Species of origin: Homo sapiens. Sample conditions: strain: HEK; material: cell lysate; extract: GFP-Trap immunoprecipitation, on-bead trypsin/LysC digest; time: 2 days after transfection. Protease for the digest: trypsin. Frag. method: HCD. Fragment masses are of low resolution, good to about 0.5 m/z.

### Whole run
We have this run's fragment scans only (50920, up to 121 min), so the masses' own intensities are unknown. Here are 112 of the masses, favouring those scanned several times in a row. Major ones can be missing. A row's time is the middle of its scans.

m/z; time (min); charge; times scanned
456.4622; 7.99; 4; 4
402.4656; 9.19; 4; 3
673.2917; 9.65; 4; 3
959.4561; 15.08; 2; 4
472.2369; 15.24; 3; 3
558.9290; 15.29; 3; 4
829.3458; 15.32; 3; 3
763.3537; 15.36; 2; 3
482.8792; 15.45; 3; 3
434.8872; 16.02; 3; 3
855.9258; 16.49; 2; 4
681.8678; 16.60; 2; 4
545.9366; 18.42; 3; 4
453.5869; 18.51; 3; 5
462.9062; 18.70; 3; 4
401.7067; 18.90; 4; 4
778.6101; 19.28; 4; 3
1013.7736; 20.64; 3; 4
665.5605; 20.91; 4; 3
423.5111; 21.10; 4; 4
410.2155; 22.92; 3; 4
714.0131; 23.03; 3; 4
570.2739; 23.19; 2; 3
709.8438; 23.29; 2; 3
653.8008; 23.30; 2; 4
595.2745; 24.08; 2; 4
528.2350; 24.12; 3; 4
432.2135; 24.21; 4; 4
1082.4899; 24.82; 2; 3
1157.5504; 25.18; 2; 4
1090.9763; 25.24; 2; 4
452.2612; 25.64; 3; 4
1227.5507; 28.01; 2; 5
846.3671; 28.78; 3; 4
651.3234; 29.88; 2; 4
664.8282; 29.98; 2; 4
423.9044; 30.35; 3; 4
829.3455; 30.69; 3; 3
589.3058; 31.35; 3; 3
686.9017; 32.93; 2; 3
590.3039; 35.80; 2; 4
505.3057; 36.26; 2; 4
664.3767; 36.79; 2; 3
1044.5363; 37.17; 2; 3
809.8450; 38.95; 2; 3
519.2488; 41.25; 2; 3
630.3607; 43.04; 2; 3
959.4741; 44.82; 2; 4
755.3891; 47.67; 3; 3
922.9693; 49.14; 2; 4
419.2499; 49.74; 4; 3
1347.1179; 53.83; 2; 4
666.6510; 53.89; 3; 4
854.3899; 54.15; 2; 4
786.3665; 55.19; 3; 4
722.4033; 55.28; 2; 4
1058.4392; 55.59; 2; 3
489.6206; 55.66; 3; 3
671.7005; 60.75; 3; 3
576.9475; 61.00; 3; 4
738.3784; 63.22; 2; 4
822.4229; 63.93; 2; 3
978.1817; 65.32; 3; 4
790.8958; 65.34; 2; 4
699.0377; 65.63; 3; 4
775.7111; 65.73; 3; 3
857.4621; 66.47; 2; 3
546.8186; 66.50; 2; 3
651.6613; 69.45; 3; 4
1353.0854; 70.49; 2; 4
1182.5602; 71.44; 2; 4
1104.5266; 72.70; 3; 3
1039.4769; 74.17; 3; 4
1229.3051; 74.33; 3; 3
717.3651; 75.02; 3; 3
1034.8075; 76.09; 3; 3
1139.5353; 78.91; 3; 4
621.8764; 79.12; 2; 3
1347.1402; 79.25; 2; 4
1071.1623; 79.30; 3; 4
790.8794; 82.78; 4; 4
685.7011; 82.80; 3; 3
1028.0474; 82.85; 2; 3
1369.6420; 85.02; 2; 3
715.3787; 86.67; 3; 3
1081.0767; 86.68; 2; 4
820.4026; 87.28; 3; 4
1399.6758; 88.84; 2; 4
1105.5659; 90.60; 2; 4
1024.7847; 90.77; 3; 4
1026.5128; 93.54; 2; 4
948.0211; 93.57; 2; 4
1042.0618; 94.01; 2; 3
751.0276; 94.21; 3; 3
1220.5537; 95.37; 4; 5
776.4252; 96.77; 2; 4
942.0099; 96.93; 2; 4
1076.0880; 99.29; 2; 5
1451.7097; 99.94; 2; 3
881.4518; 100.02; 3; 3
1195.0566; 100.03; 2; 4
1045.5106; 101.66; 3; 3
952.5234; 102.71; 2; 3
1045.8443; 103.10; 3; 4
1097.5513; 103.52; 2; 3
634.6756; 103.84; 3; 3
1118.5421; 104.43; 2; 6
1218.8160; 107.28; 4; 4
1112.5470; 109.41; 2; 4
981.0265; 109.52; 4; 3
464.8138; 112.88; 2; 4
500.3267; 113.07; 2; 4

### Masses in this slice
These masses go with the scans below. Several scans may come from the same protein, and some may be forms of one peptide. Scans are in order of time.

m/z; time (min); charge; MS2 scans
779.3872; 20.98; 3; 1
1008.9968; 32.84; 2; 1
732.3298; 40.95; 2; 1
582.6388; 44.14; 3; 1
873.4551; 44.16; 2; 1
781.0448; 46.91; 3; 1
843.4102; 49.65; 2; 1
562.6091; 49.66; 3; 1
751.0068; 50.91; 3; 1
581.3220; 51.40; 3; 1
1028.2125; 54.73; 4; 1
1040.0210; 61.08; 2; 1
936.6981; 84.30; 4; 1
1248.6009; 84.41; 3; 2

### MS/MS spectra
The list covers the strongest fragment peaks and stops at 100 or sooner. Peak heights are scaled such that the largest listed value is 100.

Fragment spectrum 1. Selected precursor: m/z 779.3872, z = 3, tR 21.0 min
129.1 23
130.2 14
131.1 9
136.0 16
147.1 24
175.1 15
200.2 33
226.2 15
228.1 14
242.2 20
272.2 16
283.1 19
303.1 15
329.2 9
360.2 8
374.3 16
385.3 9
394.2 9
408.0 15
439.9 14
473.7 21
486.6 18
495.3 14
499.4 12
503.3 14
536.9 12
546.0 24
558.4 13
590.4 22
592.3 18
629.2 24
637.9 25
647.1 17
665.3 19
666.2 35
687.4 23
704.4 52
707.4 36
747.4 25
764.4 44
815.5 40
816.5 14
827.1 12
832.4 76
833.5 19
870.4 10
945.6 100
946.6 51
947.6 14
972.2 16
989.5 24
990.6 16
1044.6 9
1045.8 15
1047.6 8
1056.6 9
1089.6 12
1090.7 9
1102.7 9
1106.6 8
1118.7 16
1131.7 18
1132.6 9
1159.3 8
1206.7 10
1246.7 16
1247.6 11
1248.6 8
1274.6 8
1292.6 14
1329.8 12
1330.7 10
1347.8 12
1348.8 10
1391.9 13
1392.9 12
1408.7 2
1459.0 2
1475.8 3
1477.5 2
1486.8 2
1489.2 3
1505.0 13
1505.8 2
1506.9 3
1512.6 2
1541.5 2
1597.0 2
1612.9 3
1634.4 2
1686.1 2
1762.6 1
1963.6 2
Match: YRTASQGPQTDSVIQNSENIK
P(correct): 99%
Source protein: Rho guanine nucleotide exchange factor 12 (ARHGEF12, Q9NZN5)
Peak identities: 147.1 [y1+], 374.3 [y3+], 503.3 [y4+], 590.4 [y5+], 704.4 [y6+], 832.4 [y7+], 945.6 [y8+], 1044.6 [y9+], 1131.7 [y10+], 1246.7 [y11+], 1347.8 [y12+], 1475.8 [y13+], 815.5 [y15++], 707.4 [b6+], 764.4 [b7+], 989.5 [b9+], 495.3 [b9++], 546.0 [b10++], 1292.6 [b12+], 647.1 [b12++], 129.1 [y1-H2O+], 242.2 [y2-H2O+], 1612.9 [y15-NH3+], 303.1 [b2-NH3+], 747.4 [b7-NH3+], 536.9 [b10-H2O++], 637.9 [b12-H2O++], 1486.8 [b14-H2O+], 687.4 [b13-H2O++ or y6-NH3+], 946.6 [y8+ isotope], 990.6 [b9+ isotope], 1132.6 [y10+ isotope], 1247.6 [y11+ isotope], 1348.8 [y12+ isotope]

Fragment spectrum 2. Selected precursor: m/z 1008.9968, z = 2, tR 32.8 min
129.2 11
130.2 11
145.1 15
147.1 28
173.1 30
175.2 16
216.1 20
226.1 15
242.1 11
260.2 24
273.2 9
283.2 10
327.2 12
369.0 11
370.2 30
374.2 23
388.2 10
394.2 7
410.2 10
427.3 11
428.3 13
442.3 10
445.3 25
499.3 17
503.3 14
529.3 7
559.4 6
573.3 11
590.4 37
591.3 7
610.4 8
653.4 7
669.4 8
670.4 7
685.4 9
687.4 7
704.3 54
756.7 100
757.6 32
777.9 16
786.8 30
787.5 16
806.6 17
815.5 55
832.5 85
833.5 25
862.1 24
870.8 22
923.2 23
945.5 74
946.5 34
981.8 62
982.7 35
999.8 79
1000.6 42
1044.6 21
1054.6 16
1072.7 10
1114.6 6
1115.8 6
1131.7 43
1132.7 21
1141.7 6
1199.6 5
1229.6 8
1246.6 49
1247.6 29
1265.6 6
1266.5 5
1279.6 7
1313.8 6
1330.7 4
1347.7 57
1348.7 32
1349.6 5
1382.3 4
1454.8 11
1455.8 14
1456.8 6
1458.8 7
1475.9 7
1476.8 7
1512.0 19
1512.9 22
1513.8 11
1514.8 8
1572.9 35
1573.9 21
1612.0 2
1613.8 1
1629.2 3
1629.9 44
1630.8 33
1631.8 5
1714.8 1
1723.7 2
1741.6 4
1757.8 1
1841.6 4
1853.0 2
Against scan 1, the neutral mass is about 319.16 Da lighter. The peaks in common include that scan's y7+, y8+, y9+, y10+, y11+, y12+, y13+ and y15++. Shifted by that mass: scan 1's b6+ to 388.2 (b4+ here), b7+ to 445.3 (b5+ here).
Match: TASQGPQTDSVIQNSENIK
P(correct): 99%
Source protein: Rho guanine nucleotide exchange factor 12 (ARHGEF12, Q9NZN5)
Peak identities: 147.1 [y1+], 374.2 [y3+], 503.3 [y4+], 590.4 [y5+], 704.3 [y6+], 832.5 [y7+], 945.5 [y8+], 1044.6 [y9+], 1131.7 [y10+], 1246.6 [y11+], 1347.7 [y12+], 1475.9 [y13+], 1572.9 [y14+], 786.8 [y14++], 1629.9 [y15+], 815.5 [y15++], 923.2 [y17++], 173.1 [b2+], 388.2 [b4+], 445.3 [b5+], 1072.7 [b11+], 1313.8 [b13+], 129.2 [y1-H2O+], 130.2 [y1-NH3+], 573.3 [y5-NH3+], 687.4 [y6-NH3+], 1114.6 [y10-NH3+], 1229.6 [y11-NH3+], 1330.7 [y12-NH3+], 1458.8 [y13-NH3+], 777.9 [y14-H2O++], 1612.0 [y15-H2O+], 806.6 [y15-H2O++], 242.1 [b3-H2O+], 370.2 [b4-H2O+], 427.3 [b5-H2O+], 428.3 [b5-NH3+], 653.4 [b7-NH3+], 1054.6 [b11-H2O+], 1853.0 [b18-H2O+], 145.1 [a2+], 260.2 [b3+ or y2+], 999.8 [parent-H2O++], 591.3 [y5+ isotope], 833.5 [y7+ isotope], 946.5 [y8+ isotope], 1132.7 [y10+ isotope], 1247.6 [y11+ isotope], 1348.7 [y12+ isotope], 1476.8 [y13+ isotope], 1573.9 [y14+ isotope], 1630.8 [y15+ isotope]

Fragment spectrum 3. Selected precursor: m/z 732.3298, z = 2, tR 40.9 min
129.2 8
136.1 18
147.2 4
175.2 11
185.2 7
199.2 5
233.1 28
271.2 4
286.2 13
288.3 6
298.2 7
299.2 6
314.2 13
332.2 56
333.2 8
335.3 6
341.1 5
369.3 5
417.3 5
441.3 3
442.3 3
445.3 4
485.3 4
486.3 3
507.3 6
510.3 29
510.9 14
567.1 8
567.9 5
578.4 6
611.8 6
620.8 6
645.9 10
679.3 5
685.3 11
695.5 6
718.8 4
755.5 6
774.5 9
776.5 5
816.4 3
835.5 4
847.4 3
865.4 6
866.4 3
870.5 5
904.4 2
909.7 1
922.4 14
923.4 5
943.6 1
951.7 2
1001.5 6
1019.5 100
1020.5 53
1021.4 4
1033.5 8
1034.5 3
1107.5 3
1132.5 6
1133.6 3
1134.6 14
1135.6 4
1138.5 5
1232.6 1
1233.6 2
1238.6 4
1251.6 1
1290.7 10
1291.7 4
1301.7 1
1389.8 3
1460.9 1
Match: ECVLPGGETAGDMGK
P(correct): 90%
Source protein: DNA mismatch repair protein Msh2 (MSH2, P43246)
Peak identities: 147.2 [y1+], 335.3 [y3+], 507.3 [y5+], 578.4 [y6+], 679.3 [y7+], 865.4 [y9+], 922.4 [y10+], 1019.5 [y11+], 510.3 [y11++], 1132.5 [y12+], 233.1 [b2+], 332.2 [b3+], 445.3 [b4+], 129.2 [y1-H2O+], 847.4 [y9-H2O+], 904.4 [y10-H2O+], 1001.5 [y11-H2O+], 314.2 [b3-H2O+], 417.3 [a4+], 866.4 [y9+ isotope], 923.4 [y10+ isotope], 1020.5 [y11+ isotope], 1133.6 [y12+ isotope]

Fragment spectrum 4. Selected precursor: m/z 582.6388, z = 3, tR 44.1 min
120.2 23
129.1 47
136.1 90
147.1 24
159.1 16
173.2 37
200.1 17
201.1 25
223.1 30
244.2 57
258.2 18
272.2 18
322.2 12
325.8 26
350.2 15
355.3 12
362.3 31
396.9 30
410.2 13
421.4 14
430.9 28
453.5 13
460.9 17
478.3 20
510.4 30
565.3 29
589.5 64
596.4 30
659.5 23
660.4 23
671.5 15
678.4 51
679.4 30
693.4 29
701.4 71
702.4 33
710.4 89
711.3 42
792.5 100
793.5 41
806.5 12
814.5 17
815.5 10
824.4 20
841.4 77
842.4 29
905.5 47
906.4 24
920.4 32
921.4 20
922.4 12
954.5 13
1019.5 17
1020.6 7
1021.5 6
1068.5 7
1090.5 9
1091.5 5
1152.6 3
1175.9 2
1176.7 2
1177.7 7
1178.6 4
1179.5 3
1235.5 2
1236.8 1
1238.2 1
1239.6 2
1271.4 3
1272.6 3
Match: IVHQSLNIMNSFSQK
P(correct): 99%
Source protein: Transmembrane protein 131 (TMEM131, Q92545)
Peak identities: 147.1 [y1+], 362.3 [y3+], 596.4 [y5+], 710.4 [y6+], 841.4 [y7+], 421.4 [y7++], 954.5 [y8+], 1068.5 [y9+], 350.2 [b3+], 478.3 [b4+], 565.3 [b5+], 678.4 [b6+], 792.5 [b7+], 396.9 [b7++], 905.5 [b8+], 453.5 [b8++], 129.1 [y1-H2O+], 258.2 [y2-NH3+], 824.4 [y7-NH3+], 322.2 [a3+], 120.2 [imm(F)], 679.4 [b6+ isotope], 711.3 [y6+ isotope], 793.5 [b7+ isotope], 842.4 [y7+ isotope], 906.4 [b8+ isotope]

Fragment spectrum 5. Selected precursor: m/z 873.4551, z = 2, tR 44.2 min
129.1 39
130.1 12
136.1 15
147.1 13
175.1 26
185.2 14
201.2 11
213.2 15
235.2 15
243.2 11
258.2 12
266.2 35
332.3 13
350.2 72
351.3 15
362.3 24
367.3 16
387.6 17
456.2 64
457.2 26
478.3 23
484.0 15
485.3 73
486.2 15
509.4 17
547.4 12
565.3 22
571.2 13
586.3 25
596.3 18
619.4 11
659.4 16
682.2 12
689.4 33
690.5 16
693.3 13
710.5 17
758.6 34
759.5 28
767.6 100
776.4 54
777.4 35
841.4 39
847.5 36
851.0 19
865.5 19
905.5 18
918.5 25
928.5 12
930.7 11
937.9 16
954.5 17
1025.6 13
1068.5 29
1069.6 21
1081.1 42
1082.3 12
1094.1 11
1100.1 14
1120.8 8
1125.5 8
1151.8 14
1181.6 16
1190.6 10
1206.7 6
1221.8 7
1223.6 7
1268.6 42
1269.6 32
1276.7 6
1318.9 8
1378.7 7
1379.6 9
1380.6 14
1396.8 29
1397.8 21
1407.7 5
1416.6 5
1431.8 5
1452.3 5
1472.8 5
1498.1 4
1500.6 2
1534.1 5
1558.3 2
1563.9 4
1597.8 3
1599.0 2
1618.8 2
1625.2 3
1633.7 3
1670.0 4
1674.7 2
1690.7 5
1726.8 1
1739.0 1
Same neutral mass as scan 4, at another charge and at about the same time. The peaks in common include scan 4's b8+, y1+, y3+, y5+, y6+, y7+, y8+ and y9+.
Match: IVHQSLNIMNSFSQK
P(correct): 99%
Source protein: Transmembrane protein 131 (TMEM131, Q92545)
Peak identities: 147.1 [y1+], 362.3 [y3+], 509.4 [y4+], 596.3 [y5+], 710.5 [y6+], 841.4 [y7+], 954.5 [y8+], 1068.5 [y9+], 1181.6 [y10+], 1268.6 [y11+], 1396.8 [y12+], 767.6 [y13++], 213.2 [b2+], 350.2 [b3+], 478.3 [b4+], 565.3 [b5+], 905.5 [b8+], 619.4 [b11++], 129.1 [y1-H2O+], 258.2 [y2-NH3+], 693.3 [y6-NH3+], 1378.7 [y12-H2O+], 758.6 [y13-H2O++], 332.3 [b3-H2O+], 547.4 [b5-H2O+], 185.2 [a2+], 351.3 [b3+ isotope], 1069.6 [y9+ isotope], 1269.6 [y11+ isotope], 1397.8 [y12+ isotope]

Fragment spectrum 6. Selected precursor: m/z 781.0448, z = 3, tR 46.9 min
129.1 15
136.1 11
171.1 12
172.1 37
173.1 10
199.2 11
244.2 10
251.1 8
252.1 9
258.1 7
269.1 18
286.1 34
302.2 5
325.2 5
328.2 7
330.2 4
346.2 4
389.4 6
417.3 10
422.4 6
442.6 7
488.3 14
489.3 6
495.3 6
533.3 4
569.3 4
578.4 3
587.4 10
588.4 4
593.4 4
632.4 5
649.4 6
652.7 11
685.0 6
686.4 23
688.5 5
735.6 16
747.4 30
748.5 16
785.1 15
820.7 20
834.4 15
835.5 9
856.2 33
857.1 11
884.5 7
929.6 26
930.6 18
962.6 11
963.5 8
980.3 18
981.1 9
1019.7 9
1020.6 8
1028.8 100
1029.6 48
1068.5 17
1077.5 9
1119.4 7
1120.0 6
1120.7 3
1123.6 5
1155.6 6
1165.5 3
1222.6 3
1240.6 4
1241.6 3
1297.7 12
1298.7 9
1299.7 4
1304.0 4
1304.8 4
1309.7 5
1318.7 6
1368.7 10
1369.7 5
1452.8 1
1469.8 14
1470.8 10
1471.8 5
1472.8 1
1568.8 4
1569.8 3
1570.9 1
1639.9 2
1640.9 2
Match: NGNPTFAAVTAGYDKSPGGNGFAK
P(correct): 99%
Source protein: Transmembrane protein 131 (TMEM131, Q92545)
Peak identities: 422.4 [y4+], 593.4 [y6+], 747.4 [y8+], 834.4 [y9+], 962.6 [y10+], 1077.5 [y11+], 1240.6 [y12+], 1297.7 [y13+], 649.4 [y13++], 1368.7 [y14+], 685.0 [y14++], 1469.8 [y15+], 735.6 [y15++], 1568.8 [y16+], 785.1 [y16++], 1639.9 [y17+], 820.7 [y17++], 856.2 [y18++], 929.6 [y19++], 1028.8 [y21++], 686.4 [y21+++], 172.1 [b2+], 286.1 [b3+], 129.1 [y1-H2O+], 632.4 [y7-H2O+], 1222.6 [y12-H2O+], 1019.7 [y21-H2O++], 258.1 [a3+], 269.1 [b3-NH3+ or y5++], 980.3 [y20++ or b21-H2O++], 136.1 [imm(Y)], 748.5 [y8+ isotope], 835.5 [y9+ isotope], 963.5 [y10+ isotope], 1241.6 [y12+ isotope], 1298.7 [y13+ isotope], 1369.7 [y14+ isotope], 1470.8 [y15+ isotope], 1569.8 [y16+ isotope], 1640.9 [y17+ isotope]

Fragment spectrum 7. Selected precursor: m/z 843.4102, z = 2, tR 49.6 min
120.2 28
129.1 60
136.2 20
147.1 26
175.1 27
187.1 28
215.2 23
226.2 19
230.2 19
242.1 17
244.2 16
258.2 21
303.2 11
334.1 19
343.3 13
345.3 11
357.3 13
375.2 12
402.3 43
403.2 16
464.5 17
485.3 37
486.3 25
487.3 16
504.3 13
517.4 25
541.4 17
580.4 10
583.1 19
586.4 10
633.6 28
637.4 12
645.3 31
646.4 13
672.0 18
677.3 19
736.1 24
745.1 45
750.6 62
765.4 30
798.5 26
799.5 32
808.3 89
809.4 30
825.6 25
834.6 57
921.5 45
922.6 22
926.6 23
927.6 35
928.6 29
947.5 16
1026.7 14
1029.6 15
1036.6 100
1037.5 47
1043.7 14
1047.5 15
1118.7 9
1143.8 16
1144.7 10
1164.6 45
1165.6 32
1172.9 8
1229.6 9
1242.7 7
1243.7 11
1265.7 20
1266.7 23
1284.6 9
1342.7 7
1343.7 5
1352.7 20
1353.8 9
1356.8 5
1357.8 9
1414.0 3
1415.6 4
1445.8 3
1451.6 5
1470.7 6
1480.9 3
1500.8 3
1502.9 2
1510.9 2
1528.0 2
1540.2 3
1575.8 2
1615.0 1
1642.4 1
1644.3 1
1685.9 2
Match: ADFSTKDIYQDLNR
P(correct): 99%
Source protein: DNA mismatch repair protein Msh2 (MSH2, P43246)
Peak identities: 175.1 [y1+], 402.3 [y3+], 517.4 [y4+], 645.3 [y5+], 808.3 [y6+], 921.5 [y7+], 1036.6 [y8+], 1164.6 [y9+], 583.1 [y9++], 1265.7 [y10+], 633.6 [y10++], 1352.7 [y11+], 750.6 [y12++], 187.1 [b2+], 334.1 [b3+], 765.4 [b7+], 1284.6 [b11+], 504.3 [b5-H2O+], 1266.7 [b11-H2O+], 834.6 [parent-H2O++], 120.2 [imm(F)], 136.2 [imm(Y)], 646.4 [y5+ isotope], 809.4 [y6+ isotope], 922.6 [y7+ isotope], 1037.5 [y8+ isotope], 1165.6 [y9+ isotope], 1353.8 [y11+ isotope]

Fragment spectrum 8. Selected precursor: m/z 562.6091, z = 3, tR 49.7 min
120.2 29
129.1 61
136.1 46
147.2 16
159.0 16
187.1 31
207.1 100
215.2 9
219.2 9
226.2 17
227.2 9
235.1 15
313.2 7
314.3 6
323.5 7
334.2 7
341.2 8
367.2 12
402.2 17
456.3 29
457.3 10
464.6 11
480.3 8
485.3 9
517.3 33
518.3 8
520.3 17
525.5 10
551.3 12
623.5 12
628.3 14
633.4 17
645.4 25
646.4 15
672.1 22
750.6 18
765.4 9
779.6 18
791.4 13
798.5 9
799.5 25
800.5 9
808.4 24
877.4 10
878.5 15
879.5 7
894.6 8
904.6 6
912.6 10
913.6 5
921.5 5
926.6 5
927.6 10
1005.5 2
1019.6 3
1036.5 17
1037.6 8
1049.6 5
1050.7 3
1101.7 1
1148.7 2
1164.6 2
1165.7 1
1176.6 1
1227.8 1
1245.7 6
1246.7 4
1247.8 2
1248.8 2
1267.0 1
The same neutral mass as scan 7, at another charge and at about the same time. The peaks in common include that scan's y4+, y5+, y6+, y7+, y8+, y9+, y10++ and y12++.
Match: ADFSTKDIYQDLNR
P(correct): 99%
Source protein: DNA mismatch repair protein Msh2 (MSH2, P43246)
Peak identities: 402.2 [y3+], 517.3 [y4+], 645.4 [y5+], 808.4 [y6+], 921.5 [y7+], 1036.5 [y8+], 1164.6 [y9+], 633.4 [y10++], 750.6 [y12++], 187.1 [b2+], 334.2 [b3+], 765.4 [b7+], 878.5 [b8+], 628.3 [y5-NH3+], 791.4 [y6-NH3+], 904.6 [y7-NH3+], 1019.6 [y8-NH3+], 159.0 [a2+], 120.2 [imm(F)], 136.1 [imm(Y)], 518.3 [y4+ isotope], 879.5 [b8+ isotope], 1037.6 [y8+ isotope], 1165.7 [y9+ isotope]

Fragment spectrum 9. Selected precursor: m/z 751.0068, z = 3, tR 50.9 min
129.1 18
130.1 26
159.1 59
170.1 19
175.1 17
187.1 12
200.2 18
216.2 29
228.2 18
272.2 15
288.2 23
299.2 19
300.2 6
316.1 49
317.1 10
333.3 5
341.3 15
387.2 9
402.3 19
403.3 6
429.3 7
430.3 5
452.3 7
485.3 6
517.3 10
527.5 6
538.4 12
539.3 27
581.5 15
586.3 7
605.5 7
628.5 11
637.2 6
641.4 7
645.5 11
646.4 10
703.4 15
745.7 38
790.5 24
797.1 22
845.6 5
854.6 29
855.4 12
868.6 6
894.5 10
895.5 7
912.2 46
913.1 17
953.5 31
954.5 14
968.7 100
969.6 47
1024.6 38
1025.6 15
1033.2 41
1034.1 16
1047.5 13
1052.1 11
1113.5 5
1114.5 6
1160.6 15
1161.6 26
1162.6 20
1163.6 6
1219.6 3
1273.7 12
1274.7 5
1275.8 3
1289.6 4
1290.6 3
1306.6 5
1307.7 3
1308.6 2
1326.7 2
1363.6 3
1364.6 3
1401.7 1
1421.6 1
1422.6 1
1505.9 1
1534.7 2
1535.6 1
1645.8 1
Match: WELDDSSEKHAYSWDINR
P(correct): 99%
Source protein: Nuclear pore complex protein Nup133 (NUP133, Q8WUM0)
Peak identities: 175.1 [y1+], 402.3 [y3+], 517.3 [y4+], 703.4 [y5+], 790.5 [y6+], 953.5 [y7+], 1024.6 [y8+], 1161.6 [y9+], 581.5 [y9++], 1289.6 [y10+], 645.5 [y10++], 1505.9 [y12+], 797.1 [y13++], 854.6 [y14++], 912.2 [y15++], 968.7 [y16++], 1033.2 [y17++], 316.1 [b2+], 429.3 [b3+], 272.2 [y2-NH3+], 845.6 [y14-H2O++], 605.5 [b10-H2O++], 288.2 [a2+], 159.1 [imm(W)], 403.3 [y3+ isotope], 954.5 [y7+ isotope], 1025.6 [y8+ isotope], 1162.6 [y9+ isotope], 1290.6 [y10+ isotope]

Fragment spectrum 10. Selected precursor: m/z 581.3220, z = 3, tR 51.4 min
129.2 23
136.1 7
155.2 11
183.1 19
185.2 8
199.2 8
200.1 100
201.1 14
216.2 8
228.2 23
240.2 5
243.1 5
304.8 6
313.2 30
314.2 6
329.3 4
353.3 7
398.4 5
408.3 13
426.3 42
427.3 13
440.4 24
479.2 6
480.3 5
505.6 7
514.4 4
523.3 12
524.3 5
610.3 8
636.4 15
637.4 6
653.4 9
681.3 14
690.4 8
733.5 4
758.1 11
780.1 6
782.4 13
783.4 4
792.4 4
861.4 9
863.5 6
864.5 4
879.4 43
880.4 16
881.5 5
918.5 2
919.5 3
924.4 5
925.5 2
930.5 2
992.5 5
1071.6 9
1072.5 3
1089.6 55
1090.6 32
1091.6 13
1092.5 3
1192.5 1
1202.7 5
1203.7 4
Match: NLPSKIPLPTAMTSGSK
P(correct): 99%
Source protein: Transmembrane protein 131 (TMEM131, Q92545)
Peak identities: 479.2 [y5+], 240.2 [y5++], 610.3 [y6+], 681.3 [y7+], 782.4 [y8+], 879.4 [y9+], 440.4 [y9++], 992.5 [y10+], 1089.6 [y11+], 1202.7 [y12+], 758.1 [y15++], 228.2 [b2+], 653.4 [b6+], 863.5 [b8+], 129.2 [y1-H2O+], 216.2 [y2-H2O+], 861.4 [y9-H2O+], 1071.6 [y11-H2O+], 523.3 [b5-NH3+], 636.4 [b6-NH3+], 733.5 [b7-NH3+], 200.1 [a2+], 524.3 [b5-NH3+ isotope], 637.4 [b6-NH3+ isotope], 783.4 [y8+ isotope], 864.5 [b8+ isotope], 880.4 [y9+ isotope], 1090.6 [y11+ isotope], 1203.7 [y12+ isotope]

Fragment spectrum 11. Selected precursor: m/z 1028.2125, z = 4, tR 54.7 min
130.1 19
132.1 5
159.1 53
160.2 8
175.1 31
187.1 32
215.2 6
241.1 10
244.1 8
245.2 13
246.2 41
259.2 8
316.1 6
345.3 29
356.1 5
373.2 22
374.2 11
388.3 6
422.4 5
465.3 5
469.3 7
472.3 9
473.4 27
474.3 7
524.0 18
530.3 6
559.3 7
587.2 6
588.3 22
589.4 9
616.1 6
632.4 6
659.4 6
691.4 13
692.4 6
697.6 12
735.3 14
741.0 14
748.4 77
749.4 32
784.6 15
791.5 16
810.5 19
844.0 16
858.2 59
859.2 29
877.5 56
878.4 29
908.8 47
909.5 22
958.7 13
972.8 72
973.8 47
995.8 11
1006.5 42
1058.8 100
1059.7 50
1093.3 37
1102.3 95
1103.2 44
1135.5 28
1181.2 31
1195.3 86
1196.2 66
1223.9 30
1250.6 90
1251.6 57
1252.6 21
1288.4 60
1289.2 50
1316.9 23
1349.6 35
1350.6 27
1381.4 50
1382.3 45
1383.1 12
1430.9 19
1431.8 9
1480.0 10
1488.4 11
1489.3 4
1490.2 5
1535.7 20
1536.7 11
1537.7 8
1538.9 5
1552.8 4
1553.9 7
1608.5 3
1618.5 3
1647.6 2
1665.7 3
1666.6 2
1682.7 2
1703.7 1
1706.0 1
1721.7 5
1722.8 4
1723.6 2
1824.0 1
Match: RGPGTPGPVARPSYSSFTQGDSWGEGEVDEEEGCDQVAR
P(correct): 90%
Source protein: ADP-ribosylation factor-like protein 6-interacting protein 6 (ARL6IP6, Q8N6S5)
Peak identities: 175.1 [y1+], 246.2 [y2+], 345.3 [y3+], 473.4 [y4+], 588.3 [y5+], 691.4 [y6+], 748.4 [y7+], 877.5 [y8+], 1006.5 [y9+], 1135.5 [y10+], 1250.6 [y11+], 1349.6 [y12+], 1535.7 [y14+], 1721.7 [y16+], 469.3 [b5+], 524.0 [b11++], 616.1 [b13++], 697.6 [b14++], 741.0 [b15++], 784.6 [b16++], 858.2 [b17++], 908.8 [b18++], 972.8 [b19++], 1058.8 [b21++], 1102.3 [b22++], 735.3 [b22+++], 1195.3 [b23++], 1223.9 [b24++], 1288.4 [b25++], 1316.9 [b26++], 1381.4 [b27++], 1430.9 [b28++], 1488.4 [b29++], 1552.8 [b30++], 1703.7 [y16-H2O+], 1093.3 [b22-H2O++], 1608.5 [b31-H2O++], 791.5 [a9+], 159.1 [imm(W)], 474.3 [y4+ isotope], 589.4 [y5+ isotope], 692.4 [y6+ isotope], 749.4 [y7+ isotope], 878.4 [y8+ isotope], 1251.6 [y11+ isotope], 1350.6 [y12+ isotope], 1536.7 [y14+ isotope], 1722.8 [y16+ isotope]

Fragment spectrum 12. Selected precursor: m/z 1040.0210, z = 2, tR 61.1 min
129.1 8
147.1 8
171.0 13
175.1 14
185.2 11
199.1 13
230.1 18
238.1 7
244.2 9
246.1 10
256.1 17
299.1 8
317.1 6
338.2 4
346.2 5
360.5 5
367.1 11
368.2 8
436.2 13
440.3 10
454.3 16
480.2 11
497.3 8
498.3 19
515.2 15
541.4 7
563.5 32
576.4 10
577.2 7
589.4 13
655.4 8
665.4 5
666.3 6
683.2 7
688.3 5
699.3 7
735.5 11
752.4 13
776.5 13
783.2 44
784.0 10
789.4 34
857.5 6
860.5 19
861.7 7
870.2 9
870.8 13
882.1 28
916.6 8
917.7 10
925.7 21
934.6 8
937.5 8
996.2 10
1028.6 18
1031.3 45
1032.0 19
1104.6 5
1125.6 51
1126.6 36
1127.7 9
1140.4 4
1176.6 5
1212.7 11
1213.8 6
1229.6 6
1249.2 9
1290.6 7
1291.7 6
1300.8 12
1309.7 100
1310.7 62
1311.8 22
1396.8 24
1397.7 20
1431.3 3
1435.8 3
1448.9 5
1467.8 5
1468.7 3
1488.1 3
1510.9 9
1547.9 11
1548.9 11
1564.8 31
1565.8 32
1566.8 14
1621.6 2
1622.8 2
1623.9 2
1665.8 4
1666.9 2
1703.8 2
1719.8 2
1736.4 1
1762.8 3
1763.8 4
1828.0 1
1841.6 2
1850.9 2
Match: QTSPTPASPSPPAAPCPFVAR
P(correct): 90%
Source protein: Transmembrane protein 131 (TMEM131, Q92545)
Peak identities: 175.1 [y1+], 246.1 [y2+], 589.4 [y5+], 789.4 [y7+], 860.5 [y8+], 1028.6 [y10+], 1125.6 [y11+], 563.5 [y11++], 1212.7 [y12+], 1309.7 [y13+], 1396.8 [y14+], 1467.8 [y15+], 1564.8 [y16+], 783.2 [y16++], 1665.8 [y17+], 1762.8 [y18+], 882.1 [y18++], 925.7 [y19++], 230.1 [b2+], 317.1 [b3+], 515.2 [b5+], 1290.6 [b14+], 916.6 [y19-H2O++], 299.1 [b3-H2O+], 497.3 [b5-H2O+], 498.3 [b5-NH3+], 665.4 [b7-H2O+], 666.3 [b7-NH3+], 752.4 [b8-H2O+], 937.5 [b10-NH3+], 655.4 [y13++ or a7+], 1031.3 [parent-H2O++], 861.7 [y8+ isotope], 1126.6 [y11+ isotope], 1213.8 [y12+ isotope], 1310.7 [y13+ isotope], 1397.7 [y14+ isotope], 1468.7 [y15+ isotope], 1565.8 [y16+ isotope], 1666.9 [y17+ isotope]

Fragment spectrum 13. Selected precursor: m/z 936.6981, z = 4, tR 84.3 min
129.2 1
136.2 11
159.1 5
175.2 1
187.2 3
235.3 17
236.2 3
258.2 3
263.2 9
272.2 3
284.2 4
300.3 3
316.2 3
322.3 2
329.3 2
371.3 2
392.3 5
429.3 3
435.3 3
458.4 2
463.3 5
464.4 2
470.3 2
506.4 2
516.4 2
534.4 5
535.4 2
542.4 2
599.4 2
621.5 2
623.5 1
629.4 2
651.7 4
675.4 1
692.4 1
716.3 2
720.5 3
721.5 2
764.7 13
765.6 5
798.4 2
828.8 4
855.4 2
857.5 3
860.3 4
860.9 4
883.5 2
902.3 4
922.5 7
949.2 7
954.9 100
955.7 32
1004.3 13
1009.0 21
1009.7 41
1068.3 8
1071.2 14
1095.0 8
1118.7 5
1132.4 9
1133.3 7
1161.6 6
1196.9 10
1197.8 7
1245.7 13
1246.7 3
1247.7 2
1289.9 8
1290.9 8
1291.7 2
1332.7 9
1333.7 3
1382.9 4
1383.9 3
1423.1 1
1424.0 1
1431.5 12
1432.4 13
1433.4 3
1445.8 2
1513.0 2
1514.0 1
Match: YVEAAWYPWWEQQGFFKPEYGRPNVSAANPR
P(correct): 99%
Source protein: Valine--tRNA ligase (VARS1, P26640)
Peak identities: 272.2 [y2+], 764.7 [y14++], 902.3 [y16++], 1004.3 [y18++], 1068.3 [y19++], 1132.4 [y20++], 1196.9 [y21++], 1289.9 [y22++], 1382.9 [y23++], 1431.5 [y24++], 954.9 [y24+++], 1009.0 [y25+++], 1071.2 [y26+++], 1095.0 [y27+++], 263.2 [b2+], 392.3 [b3+], 534.4 [b5+], 720.5 [b6+], 883.5 [b7+], 235.3 [a2+], 855.4 [a7+], 136.2 [imm(Y)], 159.1 [imm(W)], 535.4 [b5+ isotope], 721.5 [b6+ isotope]

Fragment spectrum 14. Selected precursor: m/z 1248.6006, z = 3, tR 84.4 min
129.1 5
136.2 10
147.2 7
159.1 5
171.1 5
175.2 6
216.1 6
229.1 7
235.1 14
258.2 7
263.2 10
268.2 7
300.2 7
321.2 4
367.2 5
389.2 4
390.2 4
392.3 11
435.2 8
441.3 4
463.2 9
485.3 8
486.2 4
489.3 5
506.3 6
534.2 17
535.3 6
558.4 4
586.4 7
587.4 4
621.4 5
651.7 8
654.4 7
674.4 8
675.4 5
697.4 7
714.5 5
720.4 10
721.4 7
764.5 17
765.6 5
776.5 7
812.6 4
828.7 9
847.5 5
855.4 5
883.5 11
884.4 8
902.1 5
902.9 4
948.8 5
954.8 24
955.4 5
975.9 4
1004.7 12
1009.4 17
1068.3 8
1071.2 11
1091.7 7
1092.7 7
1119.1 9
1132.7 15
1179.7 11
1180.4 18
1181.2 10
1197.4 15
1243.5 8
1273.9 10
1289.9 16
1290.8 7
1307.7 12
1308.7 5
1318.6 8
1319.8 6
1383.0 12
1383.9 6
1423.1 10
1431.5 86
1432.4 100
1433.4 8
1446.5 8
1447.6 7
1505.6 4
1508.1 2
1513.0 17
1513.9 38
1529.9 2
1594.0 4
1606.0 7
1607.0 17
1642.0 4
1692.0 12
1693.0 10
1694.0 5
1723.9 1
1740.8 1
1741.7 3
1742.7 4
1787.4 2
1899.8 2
Same neutral mass as scan 13, at another charge and at about the same time. Recurring here: scan 13's y14++, y16++, y19++, y22++, y23++, y24++, y24+++ and y26+++.
Match: YVEAAWYPWWEQQGFFKPEYGRPNVSAANPR
P(correct): 98%
Source protein: Valine--tRNA ligase (VARS1, P26640)
Peak identities: 175.2 [y1+], 714.5 [y7+], 764.5 [y14++], 902.1 [y16++], 975.9 [y17++], 1068.3 [y19++], 1289.9 [y22++], 1383.0 [y23++], 1431.5 [y24++], 954.8 [y24+++], 1513.0 [y25++], 1606.0 [y26++], 1071.2 [y26+++], 1741.7 [y29++], 263.2 [b2+], 392.3 [b3+], 463.2 [b4+], 534.2 [b5+], 720.4 [b6+], 883.5 [b7+], 697.4 [y7-NH3+], 235.1 [a2+], 828.7 [y15++ or y8+], 136.2 [imm(Y)], 159.1 [imm(W)], 535.3 [b5+ isotope], 884.4 [b7+ isotope]

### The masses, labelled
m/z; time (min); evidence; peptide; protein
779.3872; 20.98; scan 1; YRTASQGPQTDSVIQNSENIK; ARHGEF12
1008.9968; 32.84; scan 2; TASQGPQTDSVIQNSENIK; ARHGEF12
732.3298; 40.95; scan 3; ECVLPGGETAGDMGK; MSH2
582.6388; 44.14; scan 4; IVHQSLNIMNSFSQK; TMEM131
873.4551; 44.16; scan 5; IVHQSLNIMNSFSQK; TMEM131
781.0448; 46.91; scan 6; NGNPTFAAVTAGYDKSPGGNGFAK; TMEM131
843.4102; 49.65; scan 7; ADFSTKDIYQDLNR; MSH2
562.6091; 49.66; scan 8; ADFSTKDIYQDLNR; MSH2
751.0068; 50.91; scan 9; WELDDSSEKHAYSWDINR; NUP133
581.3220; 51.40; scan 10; NLPSKIPLPTAMTSGSK; TMEM131
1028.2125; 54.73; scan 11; RGPGTPGPVARPSYSSFTQGDSWGEGEVDEEEGCDQVAR; ARL6IP6
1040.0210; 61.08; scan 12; QTSPTPASPSPPAAPCPFVAR; TMEM131
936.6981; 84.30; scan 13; YVEAAWYPWWEQQGFFKPEYGRPNVSAANPR; VARS1
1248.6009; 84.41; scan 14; YVEAAWYPWWEQQGFFKPEYGRPNVSAANPR; VARS1

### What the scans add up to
- Scans 1 and 2: 2 peptides of Rho guanine nucleotide exchange factor 12 (ARHGEF12, Q9NZN5). These scans cover residues 1284-1304 of its 1544 residues.
- Scans 3, 7 and 8: 2 peptides of DNA mismatch repair protein Msh2 (MSH2, P43246). These scans cover residues 198-212 and 230-243 of its 934 residues.
- Scans 4, 5, 6, 10 and 12: 4 peptides of Transmembrane protein 131 (TMEM131, Q92545). These scans cover residues 688-702, 1500-1516, 1597-1617 and 1654-1677 of its 1883 residues.